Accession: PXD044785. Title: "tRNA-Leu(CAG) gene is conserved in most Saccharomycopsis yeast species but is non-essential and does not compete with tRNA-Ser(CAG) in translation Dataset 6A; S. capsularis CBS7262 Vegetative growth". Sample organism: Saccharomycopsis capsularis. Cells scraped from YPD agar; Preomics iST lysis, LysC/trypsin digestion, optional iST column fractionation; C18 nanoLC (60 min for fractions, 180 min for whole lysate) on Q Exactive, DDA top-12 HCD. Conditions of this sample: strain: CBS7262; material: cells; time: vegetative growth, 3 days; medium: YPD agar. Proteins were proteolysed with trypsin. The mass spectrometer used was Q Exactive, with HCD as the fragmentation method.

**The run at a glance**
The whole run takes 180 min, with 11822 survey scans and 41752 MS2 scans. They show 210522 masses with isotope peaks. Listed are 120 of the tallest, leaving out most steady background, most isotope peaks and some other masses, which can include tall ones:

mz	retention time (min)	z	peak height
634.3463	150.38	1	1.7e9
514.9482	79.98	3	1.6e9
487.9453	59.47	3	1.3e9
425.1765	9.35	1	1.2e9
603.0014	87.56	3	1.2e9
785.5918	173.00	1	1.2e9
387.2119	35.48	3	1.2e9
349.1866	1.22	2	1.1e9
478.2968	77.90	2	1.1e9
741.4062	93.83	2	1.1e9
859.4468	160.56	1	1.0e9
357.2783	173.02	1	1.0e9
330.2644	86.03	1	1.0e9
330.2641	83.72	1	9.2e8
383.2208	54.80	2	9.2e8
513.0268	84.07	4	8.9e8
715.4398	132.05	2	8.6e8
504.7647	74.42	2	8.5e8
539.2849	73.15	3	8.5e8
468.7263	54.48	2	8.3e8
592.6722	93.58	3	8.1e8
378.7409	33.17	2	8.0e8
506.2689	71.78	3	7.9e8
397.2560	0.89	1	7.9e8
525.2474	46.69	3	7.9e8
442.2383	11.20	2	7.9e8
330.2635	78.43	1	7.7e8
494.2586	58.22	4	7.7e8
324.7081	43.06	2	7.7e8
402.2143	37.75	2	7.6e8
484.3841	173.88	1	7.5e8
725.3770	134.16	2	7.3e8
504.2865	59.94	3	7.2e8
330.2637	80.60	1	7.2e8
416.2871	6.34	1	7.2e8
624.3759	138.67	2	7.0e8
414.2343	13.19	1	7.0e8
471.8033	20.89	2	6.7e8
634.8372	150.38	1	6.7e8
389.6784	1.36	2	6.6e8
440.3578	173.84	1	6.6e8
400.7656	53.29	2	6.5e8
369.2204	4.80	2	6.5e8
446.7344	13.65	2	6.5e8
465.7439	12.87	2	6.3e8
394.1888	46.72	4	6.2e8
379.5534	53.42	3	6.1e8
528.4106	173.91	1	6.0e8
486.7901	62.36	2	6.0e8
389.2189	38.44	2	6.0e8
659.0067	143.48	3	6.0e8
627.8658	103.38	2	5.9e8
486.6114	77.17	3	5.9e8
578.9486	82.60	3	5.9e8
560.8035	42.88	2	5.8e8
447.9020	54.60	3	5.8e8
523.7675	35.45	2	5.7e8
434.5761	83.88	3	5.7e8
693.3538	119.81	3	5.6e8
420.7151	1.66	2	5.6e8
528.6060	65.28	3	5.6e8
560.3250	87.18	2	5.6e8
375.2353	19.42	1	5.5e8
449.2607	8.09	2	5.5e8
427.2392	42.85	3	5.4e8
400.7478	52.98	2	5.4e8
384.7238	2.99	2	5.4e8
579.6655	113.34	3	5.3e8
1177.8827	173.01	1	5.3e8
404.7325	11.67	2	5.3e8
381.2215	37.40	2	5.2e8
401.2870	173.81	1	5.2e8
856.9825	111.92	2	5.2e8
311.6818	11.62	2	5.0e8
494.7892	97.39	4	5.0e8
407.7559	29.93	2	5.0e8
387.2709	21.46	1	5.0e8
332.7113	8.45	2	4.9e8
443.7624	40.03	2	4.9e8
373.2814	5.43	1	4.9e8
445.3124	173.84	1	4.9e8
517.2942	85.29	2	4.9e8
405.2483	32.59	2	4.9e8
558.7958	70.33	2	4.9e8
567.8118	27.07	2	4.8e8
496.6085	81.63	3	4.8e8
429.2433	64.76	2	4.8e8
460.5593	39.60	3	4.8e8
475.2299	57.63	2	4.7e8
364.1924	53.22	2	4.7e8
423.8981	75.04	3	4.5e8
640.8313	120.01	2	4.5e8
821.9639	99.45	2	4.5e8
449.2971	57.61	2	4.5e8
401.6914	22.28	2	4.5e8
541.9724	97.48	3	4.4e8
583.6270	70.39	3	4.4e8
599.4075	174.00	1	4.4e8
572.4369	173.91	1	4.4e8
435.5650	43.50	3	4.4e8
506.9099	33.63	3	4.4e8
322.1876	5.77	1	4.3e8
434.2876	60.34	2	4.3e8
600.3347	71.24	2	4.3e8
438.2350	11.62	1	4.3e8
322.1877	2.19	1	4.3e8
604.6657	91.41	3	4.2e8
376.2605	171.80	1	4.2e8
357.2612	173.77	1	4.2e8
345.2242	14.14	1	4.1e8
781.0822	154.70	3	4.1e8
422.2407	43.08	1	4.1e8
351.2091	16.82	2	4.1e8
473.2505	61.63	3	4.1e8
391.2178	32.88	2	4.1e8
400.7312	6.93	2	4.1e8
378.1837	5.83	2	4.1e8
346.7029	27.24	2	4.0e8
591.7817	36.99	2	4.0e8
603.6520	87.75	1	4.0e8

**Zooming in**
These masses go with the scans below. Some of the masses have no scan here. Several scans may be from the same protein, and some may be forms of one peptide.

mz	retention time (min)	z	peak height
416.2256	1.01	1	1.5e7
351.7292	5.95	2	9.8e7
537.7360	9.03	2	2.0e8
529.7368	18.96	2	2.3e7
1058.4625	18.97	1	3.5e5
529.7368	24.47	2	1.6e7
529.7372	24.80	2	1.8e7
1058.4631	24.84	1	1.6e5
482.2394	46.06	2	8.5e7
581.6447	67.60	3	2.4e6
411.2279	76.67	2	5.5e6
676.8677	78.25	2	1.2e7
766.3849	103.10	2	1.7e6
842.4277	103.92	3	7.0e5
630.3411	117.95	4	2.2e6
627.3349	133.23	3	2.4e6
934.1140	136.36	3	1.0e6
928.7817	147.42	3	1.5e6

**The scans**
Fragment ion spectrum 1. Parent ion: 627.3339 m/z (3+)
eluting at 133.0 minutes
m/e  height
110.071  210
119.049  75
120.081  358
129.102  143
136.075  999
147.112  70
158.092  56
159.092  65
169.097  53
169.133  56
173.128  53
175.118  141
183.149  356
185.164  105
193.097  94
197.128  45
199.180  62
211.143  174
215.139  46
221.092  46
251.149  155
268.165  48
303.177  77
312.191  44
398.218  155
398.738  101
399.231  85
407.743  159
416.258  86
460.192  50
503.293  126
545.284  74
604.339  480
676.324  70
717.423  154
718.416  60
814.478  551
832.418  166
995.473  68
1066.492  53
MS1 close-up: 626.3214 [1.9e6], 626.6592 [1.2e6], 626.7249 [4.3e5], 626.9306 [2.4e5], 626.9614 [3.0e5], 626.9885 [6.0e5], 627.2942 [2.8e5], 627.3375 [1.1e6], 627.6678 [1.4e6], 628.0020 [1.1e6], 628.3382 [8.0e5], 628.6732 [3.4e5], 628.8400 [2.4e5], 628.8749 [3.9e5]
Leading candidate: LHFFMVGYAPLTSIGAR
Confidence: 0.99
Source protein: Tubulin beta chain (Q9HGV8, Saccharomycopsis capsularis)
Assignments:
175.118: y1
303.177: y3
416.258: y4
503.293: y5
604.339: y6
717.423: y7
814.478: y8
407.743: y8²⁺
251.149: b2
398.218: b3
545.284: b4
676.324: b5
832.418: b7
995.473: b8
158.092: y1-NH3
399.231: y4-NH3
398.738: y8-H2O²⁺
169.097: internal AP
183.149: internal PL-CO
193.097: internal GY-CO
197.128: internal LT-H2O
211.143: internal PL
215.139: internal LT
221.092: internal GY
312.191: internal PLT
110.071: imm(H)
120.081: imm(F)
136.075: imm(Y)

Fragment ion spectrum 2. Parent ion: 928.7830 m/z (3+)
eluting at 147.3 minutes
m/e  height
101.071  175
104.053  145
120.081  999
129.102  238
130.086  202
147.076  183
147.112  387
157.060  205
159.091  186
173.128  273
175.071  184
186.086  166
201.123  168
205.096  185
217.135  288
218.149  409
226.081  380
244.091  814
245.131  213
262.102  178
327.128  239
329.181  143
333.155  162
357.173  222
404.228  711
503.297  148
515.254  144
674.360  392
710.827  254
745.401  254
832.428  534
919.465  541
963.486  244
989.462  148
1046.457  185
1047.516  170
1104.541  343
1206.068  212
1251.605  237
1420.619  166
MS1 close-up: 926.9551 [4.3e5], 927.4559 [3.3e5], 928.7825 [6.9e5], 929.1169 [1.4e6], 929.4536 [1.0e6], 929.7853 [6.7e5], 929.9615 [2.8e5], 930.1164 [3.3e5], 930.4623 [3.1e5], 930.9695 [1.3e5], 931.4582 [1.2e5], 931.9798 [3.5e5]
Leading candidate: SSSIGDLFRPDNMIFGQSSAGNVWAK
Confidence: 0.99
Source protein: Tubulin beta chain (Q9HGV8, Saccharomycopsis capsularis)
Assignments:
147.112: y1
218.149: y2
404.228: y3
503.297: y4
674.360: y6
745.401: y7
832.428: y8
919.465: y9
1047.516: y10
1104.541: y11
1251.605: y12
175.071: b2
262.102: b3
963.486: b9
710.827: b13²⁺
129.102: y1-H2O
130.086: y1-NH3
201.123: y2-NH3
515.254: y10-H2O²⁺
157.060: b2-H2O
244.091: b3-H2O
357.173: b4-H2O
147.076: a2
186.086: internal GQ
205.096: internal FG
217.135: internal MI-CO
245.131: internal MI
327.128: internal PDN
333.155: internal FGQ
101.071: imm(Q)
104.053: imm(M)
120.081: imm(F)
159.091: imm(W)

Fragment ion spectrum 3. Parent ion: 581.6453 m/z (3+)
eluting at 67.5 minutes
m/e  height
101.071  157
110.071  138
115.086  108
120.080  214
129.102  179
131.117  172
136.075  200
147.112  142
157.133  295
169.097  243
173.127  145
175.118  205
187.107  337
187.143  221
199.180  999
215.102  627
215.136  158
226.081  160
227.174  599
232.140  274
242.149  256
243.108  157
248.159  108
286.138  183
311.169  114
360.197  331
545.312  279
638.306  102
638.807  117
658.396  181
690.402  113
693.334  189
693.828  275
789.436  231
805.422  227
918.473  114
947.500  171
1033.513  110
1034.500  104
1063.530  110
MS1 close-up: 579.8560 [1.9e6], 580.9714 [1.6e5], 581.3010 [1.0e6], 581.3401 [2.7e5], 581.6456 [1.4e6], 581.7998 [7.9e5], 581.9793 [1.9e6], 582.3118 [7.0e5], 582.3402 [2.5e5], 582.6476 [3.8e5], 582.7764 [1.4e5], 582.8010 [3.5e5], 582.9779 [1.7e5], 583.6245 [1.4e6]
Leading candidate: LLIQNQDEMLK(cam)QGR
Confidence: 0.90
Source protein: ADP/ATP translocase (DASC09_022960, A0AAV5QJW1, Saccharomycopsis crataegensis)
Assignments:
175.118: y1
232.140: y2
360.197: y3
545.312: y4
658.396: y5
789.436: y6
918.473: y7
1033.513: y8
638.306: y10²⁺
227.174: b2
693.334: y11-H2O²⁺
693.828: y11-NH3²⁺
199.180: a2
242.149: internal IQ
243.108: internal QN
101.071: imm(Q)
638.807: y10²⁺ M+1

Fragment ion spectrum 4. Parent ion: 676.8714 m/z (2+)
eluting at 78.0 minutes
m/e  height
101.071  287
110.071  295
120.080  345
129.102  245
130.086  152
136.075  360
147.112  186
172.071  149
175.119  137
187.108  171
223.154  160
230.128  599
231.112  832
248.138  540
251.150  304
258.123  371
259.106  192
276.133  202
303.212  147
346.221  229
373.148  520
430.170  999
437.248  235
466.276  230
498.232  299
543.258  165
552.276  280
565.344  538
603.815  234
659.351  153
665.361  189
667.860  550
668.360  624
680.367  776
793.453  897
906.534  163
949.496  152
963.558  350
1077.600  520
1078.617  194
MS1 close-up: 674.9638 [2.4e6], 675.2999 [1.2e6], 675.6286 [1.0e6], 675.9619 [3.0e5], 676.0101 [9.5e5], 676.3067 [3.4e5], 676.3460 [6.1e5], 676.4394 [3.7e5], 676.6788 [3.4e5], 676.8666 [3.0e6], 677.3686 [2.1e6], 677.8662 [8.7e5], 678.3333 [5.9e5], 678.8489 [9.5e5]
Leading candidate: no reliable match

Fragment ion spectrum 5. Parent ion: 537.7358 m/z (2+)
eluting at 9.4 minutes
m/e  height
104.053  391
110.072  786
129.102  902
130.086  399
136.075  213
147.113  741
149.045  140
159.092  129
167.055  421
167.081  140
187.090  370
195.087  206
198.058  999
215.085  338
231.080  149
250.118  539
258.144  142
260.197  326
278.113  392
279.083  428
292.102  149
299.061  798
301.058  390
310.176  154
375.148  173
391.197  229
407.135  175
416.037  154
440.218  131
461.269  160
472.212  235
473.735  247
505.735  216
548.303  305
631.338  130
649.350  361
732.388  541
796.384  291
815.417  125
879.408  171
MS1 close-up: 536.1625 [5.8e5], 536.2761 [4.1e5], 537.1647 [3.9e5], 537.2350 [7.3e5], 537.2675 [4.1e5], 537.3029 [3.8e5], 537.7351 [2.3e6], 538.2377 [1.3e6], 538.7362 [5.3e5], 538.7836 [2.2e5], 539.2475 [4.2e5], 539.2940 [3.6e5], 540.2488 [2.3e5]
Leading candidate: MM(ox)M(ox)TSGTGVK
Confidence: 0.85
Alternative assignments: M(ox)MM(ox)TSGTGVK, 0.15
Source protein: ADP/ATP translocase (DASC09_022960, A0AAV5QJW1, Saccharomycopsis crataegensis)
Assignments, taking the likeliest candidate:
147.113: y1
461.269: y5
548.303: y6
649.350: y7
796.384: y8
472.212: y9²⁺
279.083: b2
129.102: y1-H2O
130.086: y1-NH3
631.338: y7-H2O
732.388: y8-CH4SO
215.085: b2-CH4SO
505.735: prec-CH4SO²⁺
258.144: internal TGV
104.053: imm(M)

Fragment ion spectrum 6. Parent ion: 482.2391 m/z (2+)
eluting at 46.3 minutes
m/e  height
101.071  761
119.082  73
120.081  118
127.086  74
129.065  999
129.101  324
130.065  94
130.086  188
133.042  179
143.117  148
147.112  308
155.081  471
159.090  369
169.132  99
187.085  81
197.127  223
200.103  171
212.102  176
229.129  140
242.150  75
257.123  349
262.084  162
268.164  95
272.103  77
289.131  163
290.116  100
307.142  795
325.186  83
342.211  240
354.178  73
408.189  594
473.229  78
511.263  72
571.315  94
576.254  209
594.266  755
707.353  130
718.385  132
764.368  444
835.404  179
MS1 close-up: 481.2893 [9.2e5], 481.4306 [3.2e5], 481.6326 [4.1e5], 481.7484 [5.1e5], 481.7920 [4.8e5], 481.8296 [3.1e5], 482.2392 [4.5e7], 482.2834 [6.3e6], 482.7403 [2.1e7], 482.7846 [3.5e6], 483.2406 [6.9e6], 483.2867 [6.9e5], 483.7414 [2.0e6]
Leading candidate: GAAGIWTC(cam)K
Confidence: 0.99
Source protein: Ribosomal 60S subunit protein L43B (DASC09_003020, A0AAV5QE85, Saccharomycopsis crataegensis)
Assignments:
147.112: y1
307.142: y2
408.189: y3
594.266: y4
707.353: y5
354.178: y5²⁺
764.368: y6
835.404: y7
129.065: b2
200.103: b3
257.123: b4
129.101: y1-H2O
130.086: y1-NH3
289.131: y2-H2O
290.116: y2-NH3
576.254: y4-H2O
101.071: a2
229.129: a4
473.229: prec-H2O²⁺
242.150: internal AGI
262.084: internal TC(cam)
133.042: imm(C(cam))
159.090: imm(W)

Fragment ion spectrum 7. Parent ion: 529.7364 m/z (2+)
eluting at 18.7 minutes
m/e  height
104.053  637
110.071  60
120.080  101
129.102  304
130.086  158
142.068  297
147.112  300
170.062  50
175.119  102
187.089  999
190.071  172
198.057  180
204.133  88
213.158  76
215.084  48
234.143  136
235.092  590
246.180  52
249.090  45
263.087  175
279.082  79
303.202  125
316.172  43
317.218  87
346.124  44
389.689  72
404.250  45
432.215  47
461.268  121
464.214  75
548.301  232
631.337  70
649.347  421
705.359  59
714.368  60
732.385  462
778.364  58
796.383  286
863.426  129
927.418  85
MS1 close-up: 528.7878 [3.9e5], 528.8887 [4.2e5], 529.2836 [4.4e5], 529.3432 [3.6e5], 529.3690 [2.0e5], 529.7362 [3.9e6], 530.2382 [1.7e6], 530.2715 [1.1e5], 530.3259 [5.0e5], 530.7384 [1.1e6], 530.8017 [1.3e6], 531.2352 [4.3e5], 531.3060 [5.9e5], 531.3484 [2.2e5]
Compared with scan 5, this peptide measures about 16.00 Da lighter. Recurring here: that scan's y1, y5, y6, y7 and y8. Moved by the same mass, divided by the ion's charge: that scan's b2 to 263.087, y9²⁺ to 464.214.
Leading candidate: MMM(ox)TSGTGVK
Confidence: 0.99
Source protein: ADP/ATP translocase (DASC09_022960, A0AAV5QJW1, Saccharomycopsis crataegensis)
Assignments:
147.112: y1
246.180: y2
303.202: y3
404.250: y4
461.268: y5
548.301: y6
649.347: y7
796.383: y8
927.418: y9
464.214: y9²⁺
263.087: b2
129.102: y1-H2O
130.086: y1-NH3
631.337: y7-H2O
316.172: y7-H2O²⁺
732.385: y8-CH4SO
778.364: y8-H2O
389.689: y8-H2O²⁺
863.426: y9-CH4SO
432.215: y9-CH4SO²⁺
346.124: b3-CH4SO
235.092: a2
249.090: internal M(ox)T
279.082: internal MM(ox)
104.053: imm(M)

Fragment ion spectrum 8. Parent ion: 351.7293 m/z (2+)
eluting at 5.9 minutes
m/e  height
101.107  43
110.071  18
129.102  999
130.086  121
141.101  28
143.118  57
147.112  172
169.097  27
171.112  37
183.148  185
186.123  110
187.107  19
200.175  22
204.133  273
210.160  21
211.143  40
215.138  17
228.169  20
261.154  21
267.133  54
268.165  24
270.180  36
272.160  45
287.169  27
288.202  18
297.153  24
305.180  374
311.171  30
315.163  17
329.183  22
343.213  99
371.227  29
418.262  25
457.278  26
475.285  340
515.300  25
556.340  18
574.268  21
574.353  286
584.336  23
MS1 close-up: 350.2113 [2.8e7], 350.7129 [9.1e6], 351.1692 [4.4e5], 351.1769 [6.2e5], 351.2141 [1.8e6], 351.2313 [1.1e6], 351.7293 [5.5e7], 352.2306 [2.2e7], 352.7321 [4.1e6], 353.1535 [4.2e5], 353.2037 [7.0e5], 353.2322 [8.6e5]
Leading candidate: KVGITGK
Confidence: 0.99
Source protein: Ribosomal 60S subunit protein L43B (DASC09_003020, A0AAV5QE85, Saccharomycopsis crataegensis)
Assignments:
147.112: y1
204.133: y2
305.180: y3
418.262: y4
475.285: y5
574.353: y6
228.169: b2
556.340: b6
129.102: y1-H2O
130.086: y1-NH3
186.123: y2-H2O
187.107: y2-NH3
287.169: y3-H2O
457.278: y5-H2O
210.160: b2-H2O
211.143: b2-NH3
268.165: b3-NH3
101.107: a1
200.175: a2
343.213: prec-NH3²⁺
143.118: internal GI-CO
171.112: internal GI
215.138: internal IT
270.180: internal VGI
272.160: internal GIT
329.183: internal GITG
371.227: internal VGIT

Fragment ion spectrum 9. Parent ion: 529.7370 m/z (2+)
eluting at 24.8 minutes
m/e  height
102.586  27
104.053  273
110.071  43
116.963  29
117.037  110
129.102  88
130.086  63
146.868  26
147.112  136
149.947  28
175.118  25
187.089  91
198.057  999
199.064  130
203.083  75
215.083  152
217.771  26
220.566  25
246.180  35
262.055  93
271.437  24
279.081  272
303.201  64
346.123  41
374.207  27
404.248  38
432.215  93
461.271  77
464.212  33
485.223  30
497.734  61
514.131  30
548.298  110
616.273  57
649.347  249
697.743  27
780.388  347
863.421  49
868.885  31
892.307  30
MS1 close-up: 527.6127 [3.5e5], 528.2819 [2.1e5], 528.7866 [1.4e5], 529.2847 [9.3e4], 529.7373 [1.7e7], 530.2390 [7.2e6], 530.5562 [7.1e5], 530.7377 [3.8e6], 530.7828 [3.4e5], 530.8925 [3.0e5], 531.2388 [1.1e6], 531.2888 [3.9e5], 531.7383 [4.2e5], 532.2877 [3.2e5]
Same precursor as scan 7, but 6 min later. A modification may sit on another residue here, which would move the fragments between the two sites. The peaks in common include that scan's y1, y2, y3, y4, y5, y6, y7 and y9²⁺.
Leading candidate: MM(ox)MTSGTGVK
Confidence: 0.90
Alternative assignments: M(ox)MMTSGTGVK, 0.05
Source protein: ADP/ATP translocase (DASC09_022960, A0AAV5QJW1, Saccharomycopsis crataegensis)
Assignments, taking the likeliest candidate:
147.112: y1
246.180: y2
303.201: y3
404.248: y4
461.271: y5
548.298: y6
649.347: y7
780.388: y8
464.212: y9²⁺
279.081: b2
129.102: y1-H2O
130.086: y1-NH3
863.421: y9-CH4SO
432.215: y9-CH4SO²⁺
215.083: b2-CH4SO
346.123: b3-CH4SO
497.734: prec-CH4SO²⁺
104.053: imm(M)

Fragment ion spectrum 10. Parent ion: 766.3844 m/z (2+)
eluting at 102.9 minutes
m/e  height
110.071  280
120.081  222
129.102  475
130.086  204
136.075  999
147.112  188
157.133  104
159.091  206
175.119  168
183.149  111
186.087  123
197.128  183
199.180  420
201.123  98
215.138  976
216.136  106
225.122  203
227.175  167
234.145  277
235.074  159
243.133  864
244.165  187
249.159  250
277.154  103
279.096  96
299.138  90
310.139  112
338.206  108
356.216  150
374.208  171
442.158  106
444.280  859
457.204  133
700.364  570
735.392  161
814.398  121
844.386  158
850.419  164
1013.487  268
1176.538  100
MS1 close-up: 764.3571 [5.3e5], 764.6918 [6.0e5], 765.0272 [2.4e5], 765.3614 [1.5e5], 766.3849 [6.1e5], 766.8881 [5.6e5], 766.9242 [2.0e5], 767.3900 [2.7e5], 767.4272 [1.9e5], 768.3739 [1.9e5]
Leading candidate: IIM(ox)SAWNPPDFPK
Confidence: 0.99
Source protein: Thymidylate synthase (DASC09_011670, A0AAV5QGX3, Saccharomycopsis crataegensis)
Assignments:
147.112: y1
244.165: y2
700.364: y6
227.175: b2
374.208: b3
129.102: y1-H2O
130.086: y1-NH3
199.180: a2
310.139: internal PPD
457.204: internal PPDF
120.081: imm(F)
159.091: imm(W)

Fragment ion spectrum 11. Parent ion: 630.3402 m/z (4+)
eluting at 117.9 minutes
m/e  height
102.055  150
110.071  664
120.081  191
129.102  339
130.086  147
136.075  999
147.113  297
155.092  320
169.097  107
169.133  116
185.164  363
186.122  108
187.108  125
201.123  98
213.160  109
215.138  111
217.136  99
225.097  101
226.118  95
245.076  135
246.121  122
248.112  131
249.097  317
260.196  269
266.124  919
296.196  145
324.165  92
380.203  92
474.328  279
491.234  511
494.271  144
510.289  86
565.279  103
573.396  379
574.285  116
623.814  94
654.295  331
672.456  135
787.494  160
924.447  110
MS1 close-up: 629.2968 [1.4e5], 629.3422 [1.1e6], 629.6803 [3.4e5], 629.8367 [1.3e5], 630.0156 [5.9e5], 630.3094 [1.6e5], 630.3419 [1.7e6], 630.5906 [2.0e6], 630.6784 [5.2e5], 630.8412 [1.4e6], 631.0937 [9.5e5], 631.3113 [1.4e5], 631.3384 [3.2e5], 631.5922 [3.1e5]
Leading candidate: HQPQYVGLSHVLQDEDVVTILK
Confidence: 0.99
Source protein: GTP-binding protein (DASC09_004740, A0AAV5QFN4, Saccharomycopsis crataegensis)
Assignments:
147.113: y1
260.196: y2
474.328: y4
573.396: y5
787.494: y7
266.124: b2
491.234: b4
246.121: b4²⁺
654.295: b5
574.285: b10²⁺
623.814: b11²⁺
129.102: y1-H2O
130.086: y1-NH3
248.112: b2-H2O
249.097: b2-NH3
565.279: b10-H2O²⁺
185.164: internal VL-CO
201.123: internal LS
213.160: internal VL
215.138: internal TI
225.097: internal SH
226.118: internal QP
245.076: internal DE
324.165: internal SHV
102.055: imm(E)
110.071: imm(H)
136.075: imm(Y)

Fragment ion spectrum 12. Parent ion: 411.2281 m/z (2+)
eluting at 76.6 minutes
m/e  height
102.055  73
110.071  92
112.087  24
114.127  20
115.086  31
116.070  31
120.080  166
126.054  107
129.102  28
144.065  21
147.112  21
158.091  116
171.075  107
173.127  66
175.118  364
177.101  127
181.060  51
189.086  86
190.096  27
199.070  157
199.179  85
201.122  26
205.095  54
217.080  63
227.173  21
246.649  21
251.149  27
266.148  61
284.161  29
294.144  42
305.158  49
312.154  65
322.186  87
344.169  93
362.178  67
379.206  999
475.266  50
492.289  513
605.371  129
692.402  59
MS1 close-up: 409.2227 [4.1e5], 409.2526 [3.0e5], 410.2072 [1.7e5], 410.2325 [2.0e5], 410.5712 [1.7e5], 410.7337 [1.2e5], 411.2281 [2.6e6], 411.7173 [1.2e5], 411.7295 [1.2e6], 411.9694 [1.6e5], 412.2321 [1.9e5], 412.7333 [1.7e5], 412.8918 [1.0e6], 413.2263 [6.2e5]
Leading candidate: ESLLGFR
Confidence: 0.99
Source protein: Type II HSP40 co-chaperone (DASC09_048660, A0AAV5QS48, Saccharomycopsis crataegensis)
Assignments:
175.118: y1
322.186: y2
379.206: y3
492.289: y4
246.649: y4²⁺
605.371: y5
692.402: y6
217.080: b2
158.091: y1-NH3
305.158: y2-NH3
362.178: y3-NH3
475.266: y4-NH3
199.070: b2-H2O
312.154: b3-H2O
102.055: a1
189.086: a2
173.127: internal SL-CO
177.101: internal GF-CO
199.179: internal LL-CO
201.122: internal SL
205.095: internal GF
227.173: internal LL
112.087: imm(R-NH3)
120.080: imm(F)

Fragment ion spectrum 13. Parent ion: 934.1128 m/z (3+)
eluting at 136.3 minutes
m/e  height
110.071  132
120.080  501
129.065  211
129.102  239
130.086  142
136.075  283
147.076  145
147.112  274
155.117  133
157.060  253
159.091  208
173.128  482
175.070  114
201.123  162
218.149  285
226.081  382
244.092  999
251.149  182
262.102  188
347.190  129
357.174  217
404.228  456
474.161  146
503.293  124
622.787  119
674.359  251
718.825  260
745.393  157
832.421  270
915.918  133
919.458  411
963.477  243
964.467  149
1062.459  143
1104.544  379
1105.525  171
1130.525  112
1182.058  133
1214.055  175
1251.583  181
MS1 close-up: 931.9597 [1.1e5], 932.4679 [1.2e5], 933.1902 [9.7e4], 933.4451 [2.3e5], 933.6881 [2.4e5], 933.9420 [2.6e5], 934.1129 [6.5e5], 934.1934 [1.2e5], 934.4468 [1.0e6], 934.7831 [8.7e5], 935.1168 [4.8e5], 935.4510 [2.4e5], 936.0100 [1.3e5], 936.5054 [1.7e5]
Relative to scan 2, this peptide measures about 15.99 Da heavier. The peaks in common include scan 2's y2, y3, y4, y6, y7, y8, y9 and y11. Moved by the same mass, divided by the ion's charge: scan 2's b13²⁺ to 718.825.
Leading candidate: SSSIGDLFRPDNM(ox)IFGQSSAGNVWAK
Confidence: 0.99
Source protein: Tubulin beta chain (Q9HGV8, Saccharomycopsis capsularis)
Assignments:
147.112: y1
218.149: y2
404.228: y3
503.293: y4
674.359: y6
745.393: y7
832.421: y8
919.458: y9
1104.544: y11
175.070: b2
262.102: b3
963.477: b9
718.825: b13²⁺
129.102: y1-H2O
130.086: y1-NH3
201.123: y2-NH3
157.060: b2-H2O
244.092: b3-H2O
357.174: b4-H2O
147.076: a2
129.065: internal AG
474.161: internal PDNM(ox)
120.080: imm(F)
159.091: imm(W)

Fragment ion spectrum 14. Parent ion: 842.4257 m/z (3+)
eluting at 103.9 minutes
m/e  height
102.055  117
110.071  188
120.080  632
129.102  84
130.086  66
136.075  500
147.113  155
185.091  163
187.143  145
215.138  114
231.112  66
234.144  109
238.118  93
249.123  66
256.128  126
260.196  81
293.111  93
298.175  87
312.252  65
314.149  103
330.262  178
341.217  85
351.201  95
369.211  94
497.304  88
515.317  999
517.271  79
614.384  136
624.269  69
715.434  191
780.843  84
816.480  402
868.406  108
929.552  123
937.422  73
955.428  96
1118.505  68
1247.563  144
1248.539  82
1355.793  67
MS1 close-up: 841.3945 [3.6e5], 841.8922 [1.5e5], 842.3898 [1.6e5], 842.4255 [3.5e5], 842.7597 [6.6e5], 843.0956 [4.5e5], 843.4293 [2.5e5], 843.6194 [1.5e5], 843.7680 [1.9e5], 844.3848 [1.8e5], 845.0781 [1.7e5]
Leading candidate: LTGTH(ox)SEAAAYEFTTLTTVPGTIK
Confidence: 0.30
Source protein: GTP-binding protein (DASC09_004740, A0AAV5QFN4, Saccharomycopsis crataegensis), if the peptide is right
Assignments:
147.113: y1
260.196: y2
515.317: y5
614.384: y6
715.434: y7
816.480: y8
929.552: y9
215.138: b2
1118.505: b11
1247.563: b12
129.102: y1-H2O
130.086: y1-NH3
497.304: y5-H2O
187.143: a2
231.112: internal FT-H2O
238.118: internal PGT-H2O
249.123: internal FT
256.128: internal PGT
293.111: internal YE
298.175: internal TVP
369.211: internal PGTI
102.055: imm(E)
110.071: imm(H)
120.080: imm(F)
136.075: imm(Y)

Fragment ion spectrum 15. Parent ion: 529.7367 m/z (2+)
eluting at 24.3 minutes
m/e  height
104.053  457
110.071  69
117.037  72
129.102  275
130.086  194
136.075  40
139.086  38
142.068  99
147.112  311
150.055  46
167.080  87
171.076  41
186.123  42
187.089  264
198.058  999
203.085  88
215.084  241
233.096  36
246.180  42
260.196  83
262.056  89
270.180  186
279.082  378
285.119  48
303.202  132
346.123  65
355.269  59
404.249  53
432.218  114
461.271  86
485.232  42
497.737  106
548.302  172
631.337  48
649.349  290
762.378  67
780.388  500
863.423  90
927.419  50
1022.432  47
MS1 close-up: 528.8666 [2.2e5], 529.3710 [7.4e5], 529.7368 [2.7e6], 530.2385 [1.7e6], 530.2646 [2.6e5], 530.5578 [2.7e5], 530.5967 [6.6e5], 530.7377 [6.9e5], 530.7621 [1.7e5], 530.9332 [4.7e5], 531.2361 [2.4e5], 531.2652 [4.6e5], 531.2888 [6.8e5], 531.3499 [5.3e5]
The same precursor as scan 9. Recurring here: scan 9's y1, y2, y3, y4, y5, y6, y7 and y8.
Leading candidate: MM(ox)MTSGTGVK
Confidence: 0.95
Source protein: ADP/ATP translocase (DASC09_022960, A0AAV5QJW1, Saccharomycopsis crataegensis)
Assignments:
147.112: y1
246.180: y2
303.202: y3
404.249: y4
461.271: y5
548.302: y6
649.349: y7
780.388: y8
927.419: y9
279.082: b2
129.102: y1-H2O
130.086: y1-NH3
631.337: y7-H2O
762.378: y8-H2O
863.423: y9-CH4SO
215.084: b2-CH4SO
346.123: b3-CH4SO
497.737: prec-CH4SO²⁺
233.096: internal MT
104.053: imm(M)

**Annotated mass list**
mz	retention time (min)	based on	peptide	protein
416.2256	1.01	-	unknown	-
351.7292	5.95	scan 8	KVGITGK	Ribosomal 60S subunit protein L43B (A0AAV5QE85)
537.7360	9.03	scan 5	MM(ox)M(ox)TSGTGVK (site uncertain)	ADP/ATP translocase (A0AAV5QJW1)
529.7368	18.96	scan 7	MMM(ox)TSGTGVK	ADP/ATP translocase (A0AAV5QJW1)
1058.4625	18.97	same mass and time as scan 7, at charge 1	MMM(ox)TSGTGVK	ADP/ATP translocase (A0AAV5QJW1)
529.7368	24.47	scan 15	MM(ox)MTSGTGVK	ADP/ATP translocase (A0AAV5QJW1)
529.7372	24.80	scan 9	MM(ox)MTSGTGVK (site uncertain)	ADP/ATP translocase (A0AAV5QJW1)
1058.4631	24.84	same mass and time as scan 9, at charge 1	MM(ox)MTSGTGVK (site uncertain)	ADP/ATP translocase (A0AAV5QJW1)
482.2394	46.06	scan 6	GAAGIWTC(cam)K	Ribosomal 60S subunit protein L43B (A0AAV5QE85)
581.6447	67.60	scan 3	LLIQNQDEMLK(cam)QGR	ADP/ATP translocase (A0AAV5QJW1)
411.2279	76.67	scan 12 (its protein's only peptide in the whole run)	ESLLGFR	Type II HSP40 co-chaperone (A0AAV5QS48) (rests on one peptide)
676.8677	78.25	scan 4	unknown	-
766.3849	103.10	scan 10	IIM(ox)SAWNPPDFPK	Thymidylate synthase (A0AAV5QGX3)
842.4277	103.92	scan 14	LTGTH(ox)SEAAAYEFTTLTTVPGTIK (only a guess)	GTP-binding protein (A0AAV5QFN4), if the peptide is right
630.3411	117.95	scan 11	HQPQYVGLSHVLQDEDVVTILK	GTP-binding protein (A0AAV5QFN4)
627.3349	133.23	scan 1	LHFFMVGYAPLTSIGAR	Tubulin beta chain (Q9HGV8)
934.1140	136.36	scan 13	SSSIGDLFRPDNM(ox)IFGQSSAGNVWAK	Tubulin beta chain (Q9HGV8)
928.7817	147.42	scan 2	SSSIGDLFRPDNMIFGQSSAGNVWAK	Tubulin beta chain (Q9HGV8)

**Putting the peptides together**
- Scans 1, 2 and 13: 2 peptides of Tubulin beta chain (Q9HGV8, Saccharomycopsis capsularis). These scans cover residues 62-87 and 247-263 of its 350 residues.
- Scans 3, 5, 7, 9 and 15: 2 peptides of ADP/ATP translocase (DASC09_022960, A0AAV5QJW1, Saccharomycopsis crataegensis). These scans cover residues 31-44 and 238-247 of its 301 residues.
- Scans 6 and 8: 2 peptides of Ribosomal 60S subunit protein L43B (DASC09_003020, A0AAV5QE85, Saccharomycopsis crataegensis). These scans cover residues 15-21 and 58-66 of its 100 residues.